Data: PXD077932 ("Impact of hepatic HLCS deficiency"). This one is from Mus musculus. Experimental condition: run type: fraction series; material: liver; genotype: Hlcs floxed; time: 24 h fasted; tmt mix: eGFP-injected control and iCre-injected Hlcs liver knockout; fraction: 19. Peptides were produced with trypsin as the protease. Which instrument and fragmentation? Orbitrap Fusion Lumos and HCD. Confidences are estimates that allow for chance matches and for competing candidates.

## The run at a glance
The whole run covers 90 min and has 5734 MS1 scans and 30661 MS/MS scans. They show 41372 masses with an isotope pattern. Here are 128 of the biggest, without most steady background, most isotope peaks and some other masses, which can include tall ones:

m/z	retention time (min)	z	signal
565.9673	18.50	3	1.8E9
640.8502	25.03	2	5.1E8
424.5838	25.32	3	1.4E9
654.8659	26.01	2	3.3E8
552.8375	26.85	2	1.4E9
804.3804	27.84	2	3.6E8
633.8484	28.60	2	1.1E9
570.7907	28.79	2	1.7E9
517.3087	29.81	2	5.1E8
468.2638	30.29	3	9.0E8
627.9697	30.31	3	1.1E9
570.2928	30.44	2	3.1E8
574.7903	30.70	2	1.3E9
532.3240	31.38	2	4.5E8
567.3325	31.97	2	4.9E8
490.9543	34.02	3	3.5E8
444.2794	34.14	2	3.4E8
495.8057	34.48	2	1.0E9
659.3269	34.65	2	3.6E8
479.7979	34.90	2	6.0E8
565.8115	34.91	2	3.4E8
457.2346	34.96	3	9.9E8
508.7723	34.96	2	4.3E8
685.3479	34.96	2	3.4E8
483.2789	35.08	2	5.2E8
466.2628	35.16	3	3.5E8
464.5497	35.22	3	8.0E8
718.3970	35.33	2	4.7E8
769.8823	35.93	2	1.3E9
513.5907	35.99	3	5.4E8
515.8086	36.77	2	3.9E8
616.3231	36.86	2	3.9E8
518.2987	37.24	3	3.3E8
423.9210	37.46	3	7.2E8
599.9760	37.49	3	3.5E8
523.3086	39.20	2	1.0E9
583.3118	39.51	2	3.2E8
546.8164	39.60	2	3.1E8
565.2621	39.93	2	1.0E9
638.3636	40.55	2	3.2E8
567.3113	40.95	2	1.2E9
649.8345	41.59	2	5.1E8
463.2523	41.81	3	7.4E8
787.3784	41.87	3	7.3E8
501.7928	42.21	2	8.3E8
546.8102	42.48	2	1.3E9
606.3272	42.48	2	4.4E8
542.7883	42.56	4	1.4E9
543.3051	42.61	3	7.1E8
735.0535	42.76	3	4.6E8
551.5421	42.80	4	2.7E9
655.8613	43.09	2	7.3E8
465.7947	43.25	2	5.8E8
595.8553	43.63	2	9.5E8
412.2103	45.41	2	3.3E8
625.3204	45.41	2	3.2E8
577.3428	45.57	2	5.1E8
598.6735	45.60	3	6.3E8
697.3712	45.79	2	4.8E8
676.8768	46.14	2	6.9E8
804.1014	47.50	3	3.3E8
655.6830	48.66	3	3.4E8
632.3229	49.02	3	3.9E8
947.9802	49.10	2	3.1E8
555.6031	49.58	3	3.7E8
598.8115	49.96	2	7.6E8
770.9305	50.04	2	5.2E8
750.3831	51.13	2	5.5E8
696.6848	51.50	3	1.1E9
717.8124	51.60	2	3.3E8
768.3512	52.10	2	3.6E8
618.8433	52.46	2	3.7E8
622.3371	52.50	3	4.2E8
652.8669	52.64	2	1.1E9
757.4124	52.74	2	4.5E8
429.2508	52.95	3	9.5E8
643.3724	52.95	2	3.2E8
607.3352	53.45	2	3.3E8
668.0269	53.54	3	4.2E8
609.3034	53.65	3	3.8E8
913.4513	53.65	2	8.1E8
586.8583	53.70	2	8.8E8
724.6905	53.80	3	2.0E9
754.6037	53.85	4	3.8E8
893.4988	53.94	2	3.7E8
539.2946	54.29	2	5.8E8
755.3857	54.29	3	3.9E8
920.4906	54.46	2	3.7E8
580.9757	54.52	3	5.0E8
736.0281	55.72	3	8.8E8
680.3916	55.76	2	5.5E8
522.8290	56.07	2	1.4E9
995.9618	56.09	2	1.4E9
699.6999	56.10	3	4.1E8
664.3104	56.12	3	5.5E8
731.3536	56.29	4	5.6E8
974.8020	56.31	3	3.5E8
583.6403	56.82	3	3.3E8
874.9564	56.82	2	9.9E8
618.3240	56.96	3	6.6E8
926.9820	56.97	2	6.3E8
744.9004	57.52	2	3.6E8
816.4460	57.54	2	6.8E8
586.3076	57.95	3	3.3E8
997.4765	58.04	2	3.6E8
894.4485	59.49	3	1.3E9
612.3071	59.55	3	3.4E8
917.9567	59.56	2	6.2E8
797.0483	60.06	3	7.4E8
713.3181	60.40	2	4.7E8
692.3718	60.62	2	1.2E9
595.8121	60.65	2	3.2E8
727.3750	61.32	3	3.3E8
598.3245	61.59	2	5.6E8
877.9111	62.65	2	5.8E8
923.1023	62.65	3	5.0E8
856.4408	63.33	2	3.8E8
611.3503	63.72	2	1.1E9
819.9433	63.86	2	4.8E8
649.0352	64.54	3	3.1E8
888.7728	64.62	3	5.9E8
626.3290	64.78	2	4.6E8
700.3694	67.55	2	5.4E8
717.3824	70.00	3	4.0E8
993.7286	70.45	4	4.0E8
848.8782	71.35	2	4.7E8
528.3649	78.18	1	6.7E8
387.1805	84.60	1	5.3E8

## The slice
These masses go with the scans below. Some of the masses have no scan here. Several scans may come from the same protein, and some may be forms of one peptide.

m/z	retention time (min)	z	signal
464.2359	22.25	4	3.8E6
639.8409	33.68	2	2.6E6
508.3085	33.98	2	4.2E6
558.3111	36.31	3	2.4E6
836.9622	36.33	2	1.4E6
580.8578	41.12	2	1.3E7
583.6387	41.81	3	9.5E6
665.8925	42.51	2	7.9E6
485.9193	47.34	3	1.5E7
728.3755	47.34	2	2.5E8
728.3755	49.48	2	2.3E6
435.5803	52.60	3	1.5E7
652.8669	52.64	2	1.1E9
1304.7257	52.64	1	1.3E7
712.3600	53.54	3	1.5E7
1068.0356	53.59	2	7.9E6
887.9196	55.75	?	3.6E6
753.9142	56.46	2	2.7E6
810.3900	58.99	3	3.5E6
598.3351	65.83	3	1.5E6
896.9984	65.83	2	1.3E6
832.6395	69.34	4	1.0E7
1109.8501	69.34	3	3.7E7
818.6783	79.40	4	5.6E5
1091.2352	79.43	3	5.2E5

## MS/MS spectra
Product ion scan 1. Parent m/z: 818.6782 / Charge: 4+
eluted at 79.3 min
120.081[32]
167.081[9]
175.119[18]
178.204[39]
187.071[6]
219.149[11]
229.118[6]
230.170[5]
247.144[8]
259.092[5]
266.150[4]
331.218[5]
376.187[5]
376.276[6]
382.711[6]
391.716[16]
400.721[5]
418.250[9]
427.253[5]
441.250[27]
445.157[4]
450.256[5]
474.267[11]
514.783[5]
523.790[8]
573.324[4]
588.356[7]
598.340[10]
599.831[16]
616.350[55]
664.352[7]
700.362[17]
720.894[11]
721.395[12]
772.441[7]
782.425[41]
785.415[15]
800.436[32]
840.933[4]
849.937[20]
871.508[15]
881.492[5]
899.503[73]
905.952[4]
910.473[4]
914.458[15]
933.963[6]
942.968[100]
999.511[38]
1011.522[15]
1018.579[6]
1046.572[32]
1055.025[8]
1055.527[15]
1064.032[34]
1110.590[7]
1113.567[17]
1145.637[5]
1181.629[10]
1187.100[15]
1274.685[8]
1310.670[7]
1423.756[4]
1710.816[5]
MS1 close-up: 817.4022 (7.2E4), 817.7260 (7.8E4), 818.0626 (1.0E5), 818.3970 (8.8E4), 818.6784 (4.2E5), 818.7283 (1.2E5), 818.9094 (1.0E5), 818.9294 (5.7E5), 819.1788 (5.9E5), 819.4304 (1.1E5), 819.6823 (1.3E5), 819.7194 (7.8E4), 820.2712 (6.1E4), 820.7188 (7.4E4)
Rank 1: [+229.1629]-TSPTPSVFVELGEEELEAVTARPEAVER (prob. 99%)
Protein: Bcl-2-like protein 13 (Bcl2l13, P59017)
Ions assigned:
y17++ 942.968
b7 899.503
b4 616.350
b6-H2O 782.425
y18++ 999.511
y19++ 1064.032
b8 1046.572
imm. F 120.081
b6 800.436
y15++ 849.937
y1 175.119
y20++ 1113.567
y6 700.362
y11++ 599.831
y14++ 785.415
y21++ 1187.100
y9-NH3 1011.522
y19-NH3++ 1055.527
a7 871.508
y16++ 914.458
y13++ isotope 721.395
y13++ 720.894
int VF-CO 219.149
y4 474.267
b4-H2O 598.340
y11-NH3 1181.629
b2 418.250
y19-H2O++ 1055.025
b10 1274.685
int VF 247.144
y10-NH3 1110.590
y12++ 664.352
a4 588.356
a6 772.441
y12-NH3 1310.670
int GE 187.071
a8 1018.579
int VE 229.118
y17-H2O++ 933.963
int FVE 376.187
cleaved tag 230.170
y9++ 514.783
int EE 259.092
b7-H2O 881.492
b9 1145.637
b1 331.218
int GEEE 445.157
y15-H2O++ 840.933
y16-NH3++ 905.952
y13-NH3 1423.756
y8-NH3 910.473

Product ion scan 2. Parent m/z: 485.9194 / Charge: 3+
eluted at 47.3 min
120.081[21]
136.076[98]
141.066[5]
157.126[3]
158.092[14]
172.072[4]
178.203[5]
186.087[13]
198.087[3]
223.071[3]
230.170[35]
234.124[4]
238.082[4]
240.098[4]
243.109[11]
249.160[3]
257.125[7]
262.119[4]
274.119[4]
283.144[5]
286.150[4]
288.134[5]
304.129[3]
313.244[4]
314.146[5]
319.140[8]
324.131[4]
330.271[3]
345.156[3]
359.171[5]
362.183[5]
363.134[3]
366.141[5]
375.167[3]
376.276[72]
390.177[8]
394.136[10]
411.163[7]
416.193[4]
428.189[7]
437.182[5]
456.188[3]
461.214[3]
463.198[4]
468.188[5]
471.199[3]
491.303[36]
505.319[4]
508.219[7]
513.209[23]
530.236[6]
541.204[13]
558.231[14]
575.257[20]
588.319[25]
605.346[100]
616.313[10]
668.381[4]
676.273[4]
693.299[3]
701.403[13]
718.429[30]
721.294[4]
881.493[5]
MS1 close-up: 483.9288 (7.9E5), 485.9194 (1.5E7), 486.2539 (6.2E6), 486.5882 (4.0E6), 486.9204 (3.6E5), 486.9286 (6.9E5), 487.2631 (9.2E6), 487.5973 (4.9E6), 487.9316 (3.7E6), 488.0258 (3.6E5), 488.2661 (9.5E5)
Rank 1: NAAGNFYINDK[+229.1629] (prob. 99%)
Protein: Delta-1-pyrroline-5-carboxylate dehydrogenase, mitochondrial (Aldh4a1, Q8CHT0)
Ions assigned:
y3 605.346
imm. Y 136.076
y1 376.276
y2 491.303
cleaved tag 230.170
y4 718.429
y3-NH3 588.319
imm. F 120.081
b6 575.257
b6-NH3 558.231
a2 158.092
b2 186.087
y4-NH3 701.403
int AGN 243.109
int GNF 319.140
int AGNF 390.177
b5 428.189
b3 257.125
b5-NH3 411.163
y5 881.493
b4 314.146
int GN 172.072
b3-NH3 240.098
int NF 262.119
a4 286.150
int NF-CO 234.124
b7-NH3 721.294

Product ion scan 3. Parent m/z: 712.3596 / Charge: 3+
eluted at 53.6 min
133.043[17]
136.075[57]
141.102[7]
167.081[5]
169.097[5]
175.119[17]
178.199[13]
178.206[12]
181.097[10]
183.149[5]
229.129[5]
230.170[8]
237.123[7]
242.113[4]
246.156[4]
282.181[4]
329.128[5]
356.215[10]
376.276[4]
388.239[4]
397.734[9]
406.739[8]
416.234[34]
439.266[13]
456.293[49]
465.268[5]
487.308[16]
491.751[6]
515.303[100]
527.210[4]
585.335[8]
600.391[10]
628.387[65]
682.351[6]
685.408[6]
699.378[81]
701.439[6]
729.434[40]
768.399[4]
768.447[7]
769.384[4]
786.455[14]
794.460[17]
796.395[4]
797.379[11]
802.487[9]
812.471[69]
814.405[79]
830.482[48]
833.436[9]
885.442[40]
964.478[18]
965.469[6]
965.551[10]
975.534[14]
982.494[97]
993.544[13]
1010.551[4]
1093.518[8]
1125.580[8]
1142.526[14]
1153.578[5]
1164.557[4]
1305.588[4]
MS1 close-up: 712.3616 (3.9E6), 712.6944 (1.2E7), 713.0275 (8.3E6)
Rank 1: [+229.1629]-GEVITTYC[+57.0215]PAN[+0.9840]NEPIAR (prob. 99%)
Protein: Alpha-aminoadipic semialdehyde dehydrogenase (Aldh7a1, Q9DBF1)
Ions assigned:
b3 515.303
y9 982.494
y6 699.378
y7 814.405
b6-H2O 812.471
b4 628.387
imm. Y 136.075
y4 456.293
b6 830.482
b5 729.434
y8 885.442
b2 416.234
y9-H2O 964.478
imm. C(cam) 133.043
y1 175.119
a3 487.308
y10 1142.526
b7-H2O 975.534
y4-NH3 439.266
b7 993.544
y7-NH3 797.379
a7 965.551
a4 600.391
a6 802.487
cleaved tag 230.170
y5 585.335
a8 1125.580
int PA-CO 141.102
y6-NH3 682.351
y9++ 491.751
y9-NH3 965.469
a5 701.439
int C[+57.0215]PA 329.128
int PA 169.097
y2-NH3 229.129
b8 1153.578
int PIA 282.181
y2 246.156
y11 1305.588
a2 388.239
y7-H2O 796.395
int PAN[+0.9840]NE 527.210

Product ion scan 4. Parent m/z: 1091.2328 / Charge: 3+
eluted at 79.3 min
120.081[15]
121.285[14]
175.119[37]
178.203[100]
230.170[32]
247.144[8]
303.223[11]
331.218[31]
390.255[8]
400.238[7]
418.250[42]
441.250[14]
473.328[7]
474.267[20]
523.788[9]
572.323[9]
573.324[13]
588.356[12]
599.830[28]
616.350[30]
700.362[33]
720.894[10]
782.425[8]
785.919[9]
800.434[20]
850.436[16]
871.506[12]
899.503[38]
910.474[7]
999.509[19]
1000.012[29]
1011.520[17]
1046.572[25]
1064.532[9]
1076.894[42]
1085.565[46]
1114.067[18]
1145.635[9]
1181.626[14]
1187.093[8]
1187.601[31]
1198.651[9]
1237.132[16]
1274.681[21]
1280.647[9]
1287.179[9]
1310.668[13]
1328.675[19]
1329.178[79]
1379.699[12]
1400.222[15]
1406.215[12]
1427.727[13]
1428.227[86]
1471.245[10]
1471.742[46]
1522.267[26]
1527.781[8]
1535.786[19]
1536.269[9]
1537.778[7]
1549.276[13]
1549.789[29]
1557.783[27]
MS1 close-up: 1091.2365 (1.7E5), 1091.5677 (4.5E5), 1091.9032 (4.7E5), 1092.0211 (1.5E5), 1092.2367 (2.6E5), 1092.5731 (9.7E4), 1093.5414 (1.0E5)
The same neutral mass as scan 1, in a different charge state and at about the same time. Shared peaks include that scan's b10, y1, y4, y6, y11++, y13++, y18++ and y21++.
Rank 1: [+229.1629]-TSPTPSVFVELGEEELEAVTARPEAVER (prob. 90%)
Protein: Bcl-2-like protein 13 (Bcl2l13, P59017)
Ions assigned:
precursor-NH3+++ 1085.565
b2 418.250
b7 899.503
y1 175.119
y6 700.362
cleaved tag 230.170
b1 331.218
b4 616.350
y18++ isotope 1000.012
y11++ 599.830
b8 1046.572
b10 1274.681
b6 800.434
y4 474.267
y24++ 1328.675
y18++ 999.509
y9-NH3 1011.520
imm. F 120.081
y11-NH3 1181.626
y26++ 1427.727
y12-NH3 1310.668
a4 588.356
a7 871.506
a1 303.223
y27++ 1471.245
y13++ 720.894
b9 1145.635
y11 1198.651
a2 390.255
y21++ 1187.093
b6-H2O 782.425
int VF 247.144
b2-H2O 400.238
y8-NH3 910.474

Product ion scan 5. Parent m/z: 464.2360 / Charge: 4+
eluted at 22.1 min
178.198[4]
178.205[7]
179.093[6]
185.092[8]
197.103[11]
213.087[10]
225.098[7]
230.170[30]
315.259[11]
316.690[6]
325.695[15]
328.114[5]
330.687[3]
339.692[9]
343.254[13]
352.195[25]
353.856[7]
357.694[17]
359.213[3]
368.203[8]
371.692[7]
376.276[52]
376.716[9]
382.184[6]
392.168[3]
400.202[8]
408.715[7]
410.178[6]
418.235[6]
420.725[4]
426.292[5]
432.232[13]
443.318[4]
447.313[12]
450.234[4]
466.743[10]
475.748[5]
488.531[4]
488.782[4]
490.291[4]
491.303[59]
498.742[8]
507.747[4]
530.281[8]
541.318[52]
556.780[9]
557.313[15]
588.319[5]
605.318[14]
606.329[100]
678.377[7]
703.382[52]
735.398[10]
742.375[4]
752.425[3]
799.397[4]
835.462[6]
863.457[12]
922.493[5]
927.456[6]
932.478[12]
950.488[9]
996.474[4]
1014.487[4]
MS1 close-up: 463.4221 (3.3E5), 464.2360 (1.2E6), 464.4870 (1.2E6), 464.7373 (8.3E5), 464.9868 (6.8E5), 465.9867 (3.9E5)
Rank 1: [+229.1629]-LM[+15.9949]DHGQSHPDDK[+229.1629] (prob. 99%)
Protein: MICOS complex subunit Mic27 (Apool, Q78IK4)
Ions assigned:
y3 606.329
y2 491.303
y1 376.276
b3-CH4SO 541.318
y4 703.382
cleaved tag 230.170
y4++ 352.195
b3 605.318
b1 343.254
b6-CH4SO 863.457
int SH-CO 197.103
a1 315.259
b5-CH4SO 735.398
int PD 213.087
y8++ 556.780
b7-CH4SO 950.488
b5++ 400.202
int PD-CO 185.092
b7-H2O++ 498.742
b4++ 371.692
b4-CH4SO 678.377
int SH 225.098
int HGQS 410.178
b6 927.456
b2-CH4SO 426.292
int PDD 328.114
y3-H2O 588.319
b5 799.397
b7++ 507.747
y5++ 420.725
b2 490.291
b4 742.375
b7 1014.487
b7-H2O 996.474

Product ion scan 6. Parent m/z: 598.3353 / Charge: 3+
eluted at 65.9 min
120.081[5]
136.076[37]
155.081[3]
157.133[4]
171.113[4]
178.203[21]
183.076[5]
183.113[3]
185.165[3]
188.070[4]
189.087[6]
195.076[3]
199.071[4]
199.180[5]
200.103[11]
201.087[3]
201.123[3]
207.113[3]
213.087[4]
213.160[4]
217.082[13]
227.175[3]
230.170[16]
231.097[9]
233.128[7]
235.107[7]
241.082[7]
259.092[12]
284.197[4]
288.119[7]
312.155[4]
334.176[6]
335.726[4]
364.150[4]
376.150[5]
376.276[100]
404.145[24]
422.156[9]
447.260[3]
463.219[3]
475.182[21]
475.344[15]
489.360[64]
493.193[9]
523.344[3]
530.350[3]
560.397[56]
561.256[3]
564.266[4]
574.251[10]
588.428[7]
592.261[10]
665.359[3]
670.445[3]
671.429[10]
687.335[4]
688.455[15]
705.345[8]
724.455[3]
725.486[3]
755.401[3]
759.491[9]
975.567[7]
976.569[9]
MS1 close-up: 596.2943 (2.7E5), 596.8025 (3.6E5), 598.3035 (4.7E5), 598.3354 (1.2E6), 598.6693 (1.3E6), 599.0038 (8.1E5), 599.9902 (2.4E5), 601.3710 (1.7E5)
Rank 1: EEYAVLISEAQAIK[+229.1629] (prob. 99%)
Protein: Cytoplasmic dynein 1 heavy chain 1 (Dync1h1, Q9JHU4)
Ions assigned:
y1 376.276
y2 489.360
y3 560.397
imm. Y 136.076
b3-H2O 404.145
b4-H2O 475.182
cleaved tag 230.170
y4 688.455
int SE 217.082
b2 259.092
int AQ 200.103
b5-H2O 574.251
b5 592.261
y4-NH3 671.429
a2 231.097
b4 493.193
b3 422.156
y5 759.491
b6 705.345
int SEA 288.119
int YA 235.107
y7 975.567
b2-H2O 241.082
int SE-CO 189.087
int YAV 334.176
int EA-H2O 183.076
int LI-CO 199.180
int EYA 364.150
int SE-H2O 199.071
int AVL 284.197
a5 564.266
b6-H2O 687.335
int VL 213.160
int AV 171.113
int YAVL 447.260
int VL-CO 185.165
int LI 227.175
int YA-CO 207.113
int IS-H2O 183.113
int IS 201.123
int EA 201.087
y4-H2O 670.445
int EYAV 463.219

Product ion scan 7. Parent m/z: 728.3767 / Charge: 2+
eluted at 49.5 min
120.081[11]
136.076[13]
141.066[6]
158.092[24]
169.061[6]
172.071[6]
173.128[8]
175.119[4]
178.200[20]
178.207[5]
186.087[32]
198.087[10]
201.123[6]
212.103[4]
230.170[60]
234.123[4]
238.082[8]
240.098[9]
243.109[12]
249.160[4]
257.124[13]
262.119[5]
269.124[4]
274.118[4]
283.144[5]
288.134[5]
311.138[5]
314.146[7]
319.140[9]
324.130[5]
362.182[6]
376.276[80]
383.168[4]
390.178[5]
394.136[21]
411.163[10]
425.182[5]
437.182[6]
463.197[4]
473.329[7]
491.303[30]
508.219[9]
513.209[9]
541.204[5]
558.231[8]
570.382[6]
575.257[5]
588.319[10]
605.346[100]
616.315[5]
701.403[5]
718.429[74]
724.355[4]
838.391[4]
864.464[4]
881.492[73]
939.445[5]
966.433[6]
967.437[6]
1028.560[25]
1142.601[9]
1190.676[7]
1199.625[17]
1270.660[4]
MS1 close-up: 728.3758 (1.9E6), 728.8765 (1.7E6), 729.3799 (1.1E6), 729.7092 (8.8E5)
The same neutral mass as scan 2, in a different charge state, but 2 min later. Recurring here: that scan's b3, b4, b6, y1, y2, y3, y4 and y5.
Rank 1: NAAGNFYINDK[+229.1629] (prob. 99%)
Protein: Delta-1-pyrroline-5-carboxylate dehydrogenase, mitochondrial (Aldh4a1, Q8CHT0)
Ions assigned:
y3 605.346
y1 376.276
y4 718.429
y5 881.492
cleaved tag 230.170
b2 186.087
y2 491.303
y6 1028.560
a2 158.092
y8 1199.625
imm. Y 136.076
b3 257.124
int AGN 243.109
imm. F 120.081
b5-NH3 411.163
y3-NH3 588.319
b3-NH3 240.098
y7 1142.601
int GNF 319.140
b6-NH3 558.231
b4 314.146
b2-NH3 169.061
int GN 172.071
int NF 262.119
int AGNF 390.178
int FY-CO 283.144
int FY 311.138
b6 575.257
y4-NH3 701.403
int NFY 425.182
y9 1270.660
int NF-CO 234.123
y5-NH3 864.464

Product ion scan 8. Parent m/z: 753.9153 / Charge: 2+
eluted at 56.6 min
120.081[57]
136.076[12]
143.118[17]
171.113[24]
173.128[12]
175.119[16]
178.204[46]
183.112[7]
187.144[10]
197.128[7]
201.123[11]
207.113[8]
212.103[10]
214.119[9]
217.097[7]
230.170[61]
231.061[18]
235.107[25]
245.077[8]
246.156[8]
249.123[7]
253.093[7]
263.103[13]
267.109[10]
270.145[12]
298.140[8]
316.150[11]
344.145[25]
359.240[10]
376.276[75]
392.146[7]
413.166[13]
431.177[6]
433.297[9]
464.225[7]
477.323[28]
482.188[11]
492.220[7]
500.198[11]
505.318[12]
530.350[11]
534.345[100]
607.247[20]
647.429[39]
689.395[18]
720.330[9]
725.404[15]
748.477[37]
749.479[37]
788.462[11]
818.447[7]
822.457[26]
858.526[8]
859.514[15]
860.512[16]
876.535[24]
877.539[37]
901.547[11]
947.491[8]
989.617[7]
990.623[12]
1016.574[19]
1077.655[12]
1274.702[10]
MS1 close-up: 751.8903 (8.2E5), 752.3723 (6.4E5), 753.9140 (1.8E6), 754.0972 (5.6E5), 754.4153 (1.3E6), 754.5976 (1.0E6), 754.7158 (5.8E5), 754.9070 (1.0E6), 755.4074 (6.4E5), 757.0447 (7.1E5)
Rank 1: DDLSSIQTLGTK[+229.1629] (prob. 99%)
Protein: Integrin beta-3 (Itgb3, O54890)
Ions assigned:
y3 534.345
y1 376.276
cleaved tag 230.170
y4 647.429
y5 748.477
y2 477.323
b3 344.145
y6 876.535
b2 231.061
y6-NH3 isotope 860.512
y6-NH3 859.514
b4-H2O 413.166
b5-H2O 500.198
a3 316.150
y6-H2O 858.526
y7 989.617
b4 431.177

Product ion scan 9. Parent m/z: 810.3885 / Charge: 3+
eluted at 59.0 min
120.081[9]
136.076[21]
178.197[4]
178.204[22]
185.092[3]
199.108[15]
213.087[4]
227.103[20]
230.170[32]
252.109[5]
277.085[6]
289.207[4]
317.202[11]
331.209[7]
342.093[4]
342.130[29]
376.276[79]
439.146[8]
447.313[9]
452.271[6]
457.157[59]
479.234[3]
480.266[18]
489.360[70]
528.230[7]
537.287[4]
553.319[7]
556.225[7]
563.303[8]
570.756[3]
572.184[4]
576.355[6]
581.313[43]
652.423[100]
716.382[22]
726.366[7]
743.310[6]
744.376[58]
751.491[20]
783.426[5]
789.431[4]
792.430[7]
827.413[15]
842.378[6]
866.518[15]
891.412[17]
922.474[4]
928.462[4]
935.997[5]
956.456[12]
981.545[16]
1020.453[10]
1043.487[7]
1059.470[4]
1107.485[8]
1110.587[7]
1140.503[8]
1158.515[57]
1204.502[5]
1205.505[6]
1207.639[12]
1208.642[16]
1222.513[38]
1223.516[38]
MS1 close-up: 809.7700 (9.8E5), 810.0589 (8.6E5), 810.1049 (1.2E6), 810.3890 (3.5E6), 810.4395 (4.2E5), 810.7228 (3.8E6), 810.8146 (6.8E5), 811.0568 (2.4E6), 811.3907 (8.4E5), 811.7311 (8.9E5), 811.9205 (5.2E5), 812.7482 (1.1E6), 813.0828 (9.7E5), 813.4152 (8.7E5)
Rank 1: [+229.1629]-SYTYM[+15.9949]ESDPEDDVYLK[+229.1629] (prob. 99%)
Protein: Large ribosomal subunit protein uL1m (Mrpl1, Q99N96)
Ions assigned:
y3 652.423
y1 376.276
y2 489.360
int DPED 457.157
b4 744.376
b8-CH4SO 1158.515
b3 581.313
b8 isotope 1223.516
b8 1222.513
cleaved tag 230.170
int DPE 342.130
a4 716.382
imm. Y 136.076
int PE 227.103
y4 751.491
b2 480.266
b5 891.412
y6 981.545
y8 isotope 1208.642
int PE-CO 199.108
y5 866.518
b5-CH4SO 827.413
b6-CH4SO 956.456
y8 1207.639
b1 317.202
b6 1020.453
b3-H2O 563.303
b7 1107.485
a3 553.319
b7-CH4SO 1043.487
b4-H2O 726.366
int PEDDV 556.225
y7 1110.587
int M[+15.9949]E 277.085
b8-H2O isotope 1205.505
a2 452.271
b8-H2O 1204.502
a1 289.207
int DP 213.087
int DP-CO 185.092

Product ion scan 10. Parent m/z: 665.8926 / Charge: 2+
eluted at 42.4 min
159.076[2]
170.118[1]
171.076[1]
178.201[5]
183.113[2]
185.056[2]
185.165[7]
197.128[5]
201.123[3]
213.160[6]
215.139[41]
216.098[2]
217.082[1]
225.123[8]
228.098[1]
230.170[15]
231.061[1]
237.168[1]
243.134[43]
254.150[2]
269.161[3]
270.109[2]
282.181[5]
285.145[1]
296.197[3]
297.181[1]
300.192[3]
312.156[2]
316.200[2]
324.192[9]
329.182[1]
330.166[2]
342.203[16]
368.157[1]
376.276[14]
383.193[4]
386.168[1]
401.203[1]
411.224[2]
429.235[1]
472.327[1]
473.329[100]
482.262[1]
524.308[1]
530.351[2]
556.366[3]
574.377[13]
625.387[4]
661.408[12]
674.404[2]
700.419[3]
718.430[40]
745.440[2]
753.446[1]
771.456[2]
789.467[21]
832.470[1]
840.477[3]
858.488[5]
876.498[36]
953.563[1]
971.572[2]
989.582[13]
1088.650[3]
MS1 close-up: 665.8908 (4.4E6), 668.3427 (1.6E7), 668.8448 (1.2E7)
Rank 1: EIVLSAGSTPK[+229.1629] (prob. 99%)
Protein: Cytoplasmic dynein 1 heavy chain 1 (Dync1h1, Q9JHU4)
Ions assigned:
y2 473.329
b2 243.134
a2 215.139
y5 718.430
y7 876.498
y6 789.467
b3 342.203
cleaved tag 230.170
y1 376.276
y3 574.377
y8 989.582
y4 661.408
b3-H2O 324.192
b2-H2O 225.123
int IV-CO 185.165
int IV 213.160
y7-H2O 858.488
int VLS-H2O 282.181
int LS 201.123
y3-H2O 556.366
y5-H2O 700.419
int VLS 300.192
y9 1088.650
int SA 159.076
int LS-H2O 183.113
int SAG 216.098
y8-H2O 971.572
y6-H2O 771.456
b5-H2O 524.308
int LSAG 329.182

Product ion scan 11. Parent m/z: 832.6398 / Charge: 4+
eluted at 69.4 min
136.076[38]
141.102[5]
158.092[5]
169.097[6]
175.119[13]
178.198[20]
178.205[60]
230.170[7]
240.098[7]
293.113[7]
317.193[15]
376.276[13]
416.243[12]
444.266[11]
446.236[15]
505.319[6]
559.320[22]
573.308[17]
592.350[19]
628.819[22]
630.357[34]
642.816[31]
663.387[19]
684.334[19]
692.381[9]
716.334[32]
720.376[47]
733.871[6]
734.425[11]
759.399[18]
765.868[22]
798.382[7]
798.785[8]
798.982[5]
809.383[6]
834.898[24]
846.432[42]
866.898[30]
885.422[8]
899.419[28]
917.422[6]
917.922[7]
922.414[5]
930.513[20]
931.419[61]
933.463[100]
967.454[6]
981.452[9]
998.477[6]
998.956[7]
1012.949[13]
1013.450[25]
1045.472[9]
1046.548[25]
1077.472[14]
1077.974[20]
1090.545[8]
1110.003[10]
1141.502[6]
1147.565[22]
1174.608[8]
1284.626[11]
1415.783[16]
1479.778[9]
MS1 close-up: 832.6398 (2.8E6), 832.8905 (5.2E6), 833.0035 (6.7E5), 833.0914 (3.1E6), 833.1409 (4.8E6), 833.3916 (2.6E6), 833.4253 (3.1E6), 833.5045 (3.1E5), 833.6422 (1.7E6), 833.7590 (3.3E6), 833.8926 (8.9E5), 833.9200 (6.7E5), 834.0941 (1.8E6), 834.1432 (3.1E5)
Rank 1: [+229.1629]-VDEFPLC[+57.0215]GHM[+15.9949]VSDEYEQLSSEALEAAR (prob. 99%)
Protein: Large ribosomal subunit protein uL16 (Rpl10, Q6ZWV3) (or a close relative)
Ions assigned:
y9 933.463
b14++ 931.419
b4 720.376
y8 846.432
imm. Y 136.076
y6 630.357
b10++ 716.334
b9++ 642.816
b13++ 866.898
y16++ 899.419
y10 1046.548
y18-H2O++ 1013.450
y5 559.320
b8 1147.565
b11++ 765.868
b16++ isotope 1077.974
b6 930.513
y7 759.399
b3 573.308
y3 317.193
y4 446.236
b16++ 1077.472
y1 175.119
b15++ 1012.949
b2 444.266
b9 1284.626
a4 692.381
b7 1090.545
y11 1174.608
y14++ 798.382
cleaved tag 230.170
int EY 293.113
b17++ 1141.502
b12++ 809.383
b14-H2O++ 922.414
y1-NH3 158.092

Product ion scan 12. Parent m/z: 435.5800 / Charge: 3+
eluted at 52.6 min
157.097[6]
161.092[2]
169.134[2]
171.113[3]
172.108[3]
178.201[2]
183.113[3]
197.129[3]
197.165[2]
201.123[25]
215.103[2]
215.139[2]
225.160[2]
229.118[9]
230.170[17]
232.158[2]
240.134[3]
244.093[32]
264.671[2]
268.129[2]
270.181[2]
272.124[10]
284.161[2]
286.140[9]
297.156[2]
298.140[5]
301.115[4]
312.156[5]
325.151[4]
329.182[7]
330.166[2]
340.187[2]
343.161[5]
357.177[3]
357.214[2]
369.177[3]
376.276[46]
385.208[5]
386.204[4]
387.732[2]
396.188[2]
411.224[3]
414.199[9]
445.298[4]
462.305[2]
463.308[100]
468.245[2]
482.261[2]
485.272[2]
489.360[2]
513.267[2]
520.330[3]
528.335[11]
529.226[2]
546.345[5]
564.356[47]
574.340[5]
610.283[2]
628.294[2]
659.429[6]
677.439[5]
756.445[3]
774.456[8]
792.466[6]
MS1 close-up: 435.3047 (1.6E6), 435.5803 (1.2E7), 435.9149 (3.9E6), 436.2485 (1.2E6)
Rank 1: AGDLGVDLTSK[+229.1629] (prob. 99%)
Protein: Electron transfer flavoprotein subunit beta (Etfb, Q9DCW4)
Ions assigned:
y2 463.308
y3 564.356
y1 376.276
b3 244.093
int DL-CO 201.123
cleaved tag 230.170
int GVD 272.124
int DL 229.118
int GDL 286.140
b5 414.199
y5-H2O 774.456
a4 329.182
y4-H2O 659.429
y5 792.466
int GV 157.097
y4 677.439
int DLT-H2O 312.156
int DLGV 385.208
int GDLG 343.161
y3-H2O 546.345
y2-H2O 445.298
a5 386.204
int LG 171.113
b4 357.177
int LT-H2O 197.129
b6 513.267
int VD 215.103
b7 628.294
b5-H2O 396.188
int LGV 270.181
y5-H2O++ 387.732
b7-H2O 610.283
int DLT 330.166
y2++ 232.158
int LT 215.139
a6 485.272

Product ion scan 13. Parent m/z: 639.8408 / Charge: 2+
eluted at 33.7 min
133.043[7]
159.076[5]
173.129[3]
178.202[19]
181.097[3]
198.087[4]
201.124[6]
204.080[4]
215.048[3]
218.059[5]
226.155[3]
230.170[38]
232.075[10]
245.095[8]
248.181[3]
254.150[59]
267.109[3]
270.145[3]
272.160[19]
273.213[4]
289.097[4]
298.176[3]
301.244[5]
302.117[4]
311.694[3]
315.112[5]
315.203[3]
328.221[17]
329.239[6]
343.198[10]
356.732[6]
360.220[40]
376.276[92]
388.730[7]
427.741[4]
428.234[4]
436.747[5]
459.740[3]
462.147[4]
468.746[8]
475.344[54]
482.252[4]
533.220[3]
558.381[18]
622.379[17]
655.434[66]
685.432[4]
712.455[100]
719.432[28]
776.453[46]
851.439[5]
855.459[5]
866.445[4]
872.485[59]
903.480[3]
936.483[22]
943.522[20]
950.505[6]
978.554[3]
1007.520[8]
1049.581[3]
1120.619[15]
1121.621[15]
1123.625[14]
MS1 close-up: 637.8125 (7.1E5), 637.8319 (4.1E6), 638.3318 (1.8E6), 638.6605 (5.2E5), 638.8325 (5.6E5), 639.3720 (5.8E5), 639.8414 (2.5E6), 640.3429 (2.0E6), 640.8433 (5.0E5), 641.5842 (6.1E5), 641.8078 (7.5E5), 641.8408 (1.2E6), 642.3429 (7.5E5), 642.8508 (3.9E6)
Rank 1: ASLAC[+57.0215]GPM[+15.9949]VK[+229.1629] (prob. 99%)
Protein: Cytoplasmic dynein 1 heavy chain 1 (Dync1h1, Q9JHU4)
Ions assigned:
y5-CH4SO 712.455
y1 376.276
y4-CH4SO 655.434
b3-H2O 254.150
y6-CH4SO 872.485
y2 475.344
y5 776.453
cleaved tag 230.170
y4 719.432
y6 936.483
y7-CH4SO 943.522
b3 272.160
y3-CH4SO 558.381
y3 622.379
int AC[+57.0215] 232.075
b4 343.198
y6++ 468.746
int PM[+15.9949] 245.095
y7 1007.520
imm. C(cam) 133.043
y5++ 388.730
y5-CH4SO++ 356.732
int SL 201.124
int C[+57.0215]G 218.059
b2 159.076
int C[+57.0215]GP 315.112
y6-CH4SO++ 436.747
int GPM[+15.9949] 302.117
int C[+57.0215]GPM[+15.9949] 462.147
int AC[+57.0215]G 289.097
int AC[+57.0215]-CO 204.080
a4 315.203
int SL-CO 173.129

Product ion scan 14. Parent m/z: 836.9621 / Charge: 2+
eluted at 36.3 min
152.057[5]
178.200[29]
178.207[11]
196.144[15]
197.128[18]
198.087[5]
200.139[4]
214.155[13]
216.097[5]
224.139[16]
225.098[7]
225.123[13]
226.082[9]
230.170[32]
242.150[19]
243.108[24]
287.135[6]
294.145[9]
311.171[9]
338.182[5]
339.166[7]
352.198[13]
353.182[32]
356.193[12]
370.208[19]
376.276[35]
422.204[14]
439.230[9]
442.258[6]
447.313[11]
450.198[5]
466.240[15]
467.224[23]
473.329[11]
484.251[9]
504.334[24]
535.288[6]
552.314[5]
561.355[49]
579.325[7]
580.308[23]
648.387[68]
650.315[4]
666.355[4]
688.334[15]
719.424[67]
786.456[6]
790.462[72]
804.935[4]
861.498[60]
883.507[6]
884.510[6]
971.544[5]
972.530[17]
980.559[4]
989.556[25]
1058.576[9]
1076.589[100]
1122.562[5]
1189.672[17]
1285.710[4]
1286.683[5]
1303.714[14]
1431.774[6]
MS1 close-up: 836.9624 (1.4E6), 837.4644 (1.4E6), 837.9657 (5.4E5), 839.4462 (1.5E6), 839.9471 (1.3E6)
Rank 1: QLQNISQAAASGGAK[+229.1629] (prob. 99%)
Protein: Cytoplasmic dynein 1 heavy chain 1 (Dync1h1, Q9JHU4)
Ions assigned:
y10 1076.589
y7 790.462
y5 648.387
y6 719.424
y8 861.498
y4 561.355
y1 376.276
cleaved tag 230.170
b3-NH3 353.182
y9 989.556
y3 504.334
int QN 243.108
b5-NH3 580.308
b4-NH3 467.224
b3 370.208
b2 242.150
y9-NH3 972.530
y11 1189.672
b2-H2O 224.139
b4-H2O 466.240
y12 1303.714
b3-H2O 352.198
a2 214.155
b2-NH3 225.123
int LQN 356.193
y2 447.313
b4 484.251
y10-H2O 1058.576
b5-H2O 579.325
int SQA 287.135
y13 1431.774
int SQ-H2O 198.087
y9-H2O 971.544
int SQ 216.097
y12-NH3 1286.683
b6-H2O 666.355
y12-H2O 1285.710

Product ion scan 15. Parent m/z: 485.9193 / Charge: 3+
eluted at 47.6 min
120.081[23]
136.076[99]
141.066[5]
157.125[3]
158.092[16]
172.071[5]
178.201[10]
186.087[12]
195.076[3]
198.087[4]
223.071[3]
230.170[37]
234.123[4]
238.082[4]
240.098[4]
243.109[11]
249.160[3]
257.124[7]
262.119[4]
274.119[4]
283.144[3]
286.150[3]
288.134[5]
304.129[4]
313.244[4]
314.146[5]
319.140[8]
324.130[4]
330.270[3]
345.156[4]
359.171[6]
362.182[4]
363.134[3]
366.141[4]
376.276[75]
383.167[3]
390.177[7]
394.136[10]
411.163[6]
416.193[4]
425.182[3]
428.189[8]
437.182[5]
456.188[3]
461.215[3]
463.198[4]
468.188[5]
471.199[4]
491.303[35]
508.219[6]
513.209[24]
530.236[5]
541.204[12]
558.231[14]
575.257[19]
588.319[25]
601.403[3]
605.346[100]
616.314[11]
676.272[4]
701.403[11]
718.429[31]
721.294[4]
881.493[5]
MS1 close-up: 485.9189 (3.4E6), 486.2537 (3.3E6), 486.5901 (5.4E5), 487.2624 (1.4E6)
Same precursor as scan 2 and at about the same time. Shared peaks include scan 2's b4, b5, b6, y1, y2, y3, y4 and y5.
Rank 1: NAAGNFYINDK[+229.1629] (prob. 99%)
Protein: Delta-1-pyrroline-5-carboxylate dehydrogenase, mitochondrial (Aldh4a1, Q8CHT0)
Ions assigned:
y3 605.346
imm. Y 136.076
y1 376.276
cleaved tag 230.170
y2 491.303
y4 718.429
y3-NH3 588.319
imm. F 120.081
b6 575.257
a2 158.092
b6-NH3 558.231
b2 186.087
y4-NH3 701.403
int AGN 243.109
int GNF 319.140
b5 428.189
b3 257.124
int AGNF 390.177
b5-NH3 411.163
y5 881.493
b4 314.146
int GN 172.071
b7-NH3 721.294
b3-NH3 240.098
int NF 262.119
int NF-CO 234.123
a4 286.150
int NFY 425.182

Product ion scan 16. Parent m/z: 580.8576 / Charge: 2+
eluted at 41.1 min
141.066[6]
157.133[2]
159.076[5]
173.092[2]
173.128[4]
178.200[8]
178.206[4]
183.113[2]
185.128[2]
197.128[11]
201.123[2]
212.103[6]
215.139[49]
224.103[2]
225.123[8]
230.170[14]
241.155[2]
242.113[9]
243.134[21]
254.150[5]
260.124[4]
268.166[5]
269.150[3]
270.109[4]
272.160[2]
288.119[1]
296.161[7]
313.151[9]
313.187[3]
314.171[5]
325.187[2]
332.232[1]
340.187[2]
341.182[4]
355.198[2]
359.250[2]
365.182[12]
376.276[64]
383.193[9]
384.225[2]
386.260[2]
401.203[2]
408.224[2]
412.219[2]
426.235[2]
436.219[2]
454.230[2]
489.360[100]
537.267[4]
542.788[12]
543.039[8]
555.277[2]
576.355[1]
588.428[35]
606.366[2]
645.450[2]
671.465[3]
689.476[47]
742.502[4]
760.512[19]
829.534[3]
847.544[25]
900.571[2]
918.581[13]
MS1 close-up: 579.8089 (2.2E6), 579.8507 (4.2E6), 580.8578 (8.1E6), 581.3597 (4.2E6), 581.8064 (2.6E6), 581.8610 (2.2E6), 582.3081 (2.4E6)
Rank 1: ELASATVIK[+229.1629] (prob. 99%)
Protein: MICOS complex subunit Mic27 (Apool, Q78IK4)
Ions assigned:
y2 489.360
y1 376.276
a2 215.139
y4 689.476
y3 588.428
y6 847.544
b2 243.134
y5 760.512
cleaved tag 230.170
y7 918.581
int SAT-H2O 242.113
b4-H2O 383.193
b2-H2O 225.123
b3-H2O 296.161
int AS-H2O 141.066
int AS 159.076
int LAS-H2O 254.150
b3 314.171
int SAT 260.124
y5-H2O 742.502
int TV-CO 173.128
y6-H2O 829.534
y4-H2O 671.465
y7-H2O 900.571
int AT 173.092
int TV 201.123
int LA 185.128
int TV-H2O 183.113
b6-H2O 555.277
int LA-CO 157.133
b5-H2O 454.230
y1-NH3 359.250
int LAS 272.160
b4 401.203

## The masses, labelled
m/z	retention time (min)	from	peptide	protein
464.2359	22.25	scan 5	[+229.1629]-LM[+15.9949]DHGQSHPDDK[+229.1629]	Apool
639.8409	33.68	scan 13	ASLAC[+57.0215]GPM[+15.9949]VK[+229.1629]	Dync1h1
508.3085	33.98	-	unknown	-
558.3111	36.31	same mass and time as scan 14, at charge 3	QLQNISQAAASGGAK[+229.1629]	Dync1h1
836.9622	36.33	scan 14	QLQNISQAAASGGAK[+229.1629]	Dync1h1
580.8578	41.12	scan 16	ELASATVIK[+229.1629]	Apool
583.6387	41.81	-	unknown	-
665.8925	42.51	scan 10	EIVLSAGSTPK[+229.1629]	Dync1h1
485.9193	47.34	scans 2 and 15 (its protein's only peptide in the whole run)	NAAGNFYINDK[+229.1629]	Aldh4a1 (rests on one peptide)
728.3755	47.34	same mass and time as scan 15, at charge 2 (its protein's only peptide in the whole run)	NAAGNFYINDK[+229.1629]	Aldh4a1 (rests on one peptide)
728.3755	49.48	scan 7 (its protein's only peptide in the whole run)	NAAGNFYINDK[+229.1629]	Aldh4a1 (rests on one peptide)
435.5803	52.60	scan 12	AGDLGVDLTSK[+229.1629]	Etfb
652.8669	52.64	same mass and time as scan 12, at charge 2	AGDLGVDLTSK[+229.1629]	Etfb
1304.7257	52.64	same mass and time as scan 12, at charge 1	AGDLGVDLTSK[+229.1629]	Etfb
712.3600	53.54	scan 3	[+229.1629]-GEVITTYC[+57.0215]PAN[+0.9840]NEPIAR	Aldh7a1
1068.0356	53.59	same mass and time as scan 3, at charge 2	[+229.1629]-GEVITTYC[+57.0215]PAN[+0.9840]NEPIAR	Aldh7a1
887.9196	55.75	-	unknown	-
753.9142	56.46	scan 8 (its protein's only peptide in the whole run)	DDLSSIQTLGTK[+229.1629]	Itgb3 (rests on one peptide)
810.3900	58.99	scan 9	[+229.1629]-SYTYM[+15.9949]ESDPEDDVYLK[+229.1629]	Mrpl1
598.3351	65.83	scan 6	EEYAVLISEAQAIK[+229.1629]	Dync1h1
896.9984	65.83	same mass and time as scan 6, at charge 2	EEYAVLISEAQAIK[+229.1629]	Dync1h1
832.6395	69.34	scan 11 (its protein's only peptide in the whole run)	[+229.1629]-VDEFPLC[+57.0215]GHM[+15.9949]VSDEYEQLSSEALEAAR	Rpl10 (or a close relative) (rests on one peptide)
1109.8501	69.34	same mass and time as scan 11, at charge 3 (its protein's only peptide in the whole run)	[+229.1629]-VDEFPLC[+57.0215]GHM[+15.9949]VSDEYEQLSSEALEAAR	Rpl10 (or a close relative) (rests on one peptide)
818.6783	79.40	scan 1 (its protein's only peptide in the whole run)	[+229.1629]-TSPTPSVFVELGEEELEAVTARPEAVER	Bcl2l13 (rests on one peptide)
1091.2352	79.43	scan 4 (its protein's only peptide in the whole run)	[+229.1629]-TSPTPSVFVELGEEELEAVTARPEAVER	Bcl2l13 (rests on one peptide)

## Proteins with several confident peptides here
- Scans 5 and 16: 2 peptides of MICOS complex subunit Mic27 (Apool, Q78IK4). These scans cover residues 223-231 and 247-258 of its 265 residues.
- Scans 6, 10, 13 and 14: 4 peptides of Cytoplasmic dynein 1 heavy chain 1 (Dync1h1, Q9JHU4). These scans cover residues 3383-3392, 3447-3460, 3911-3921 and 4486-4500 of its 4644 residues.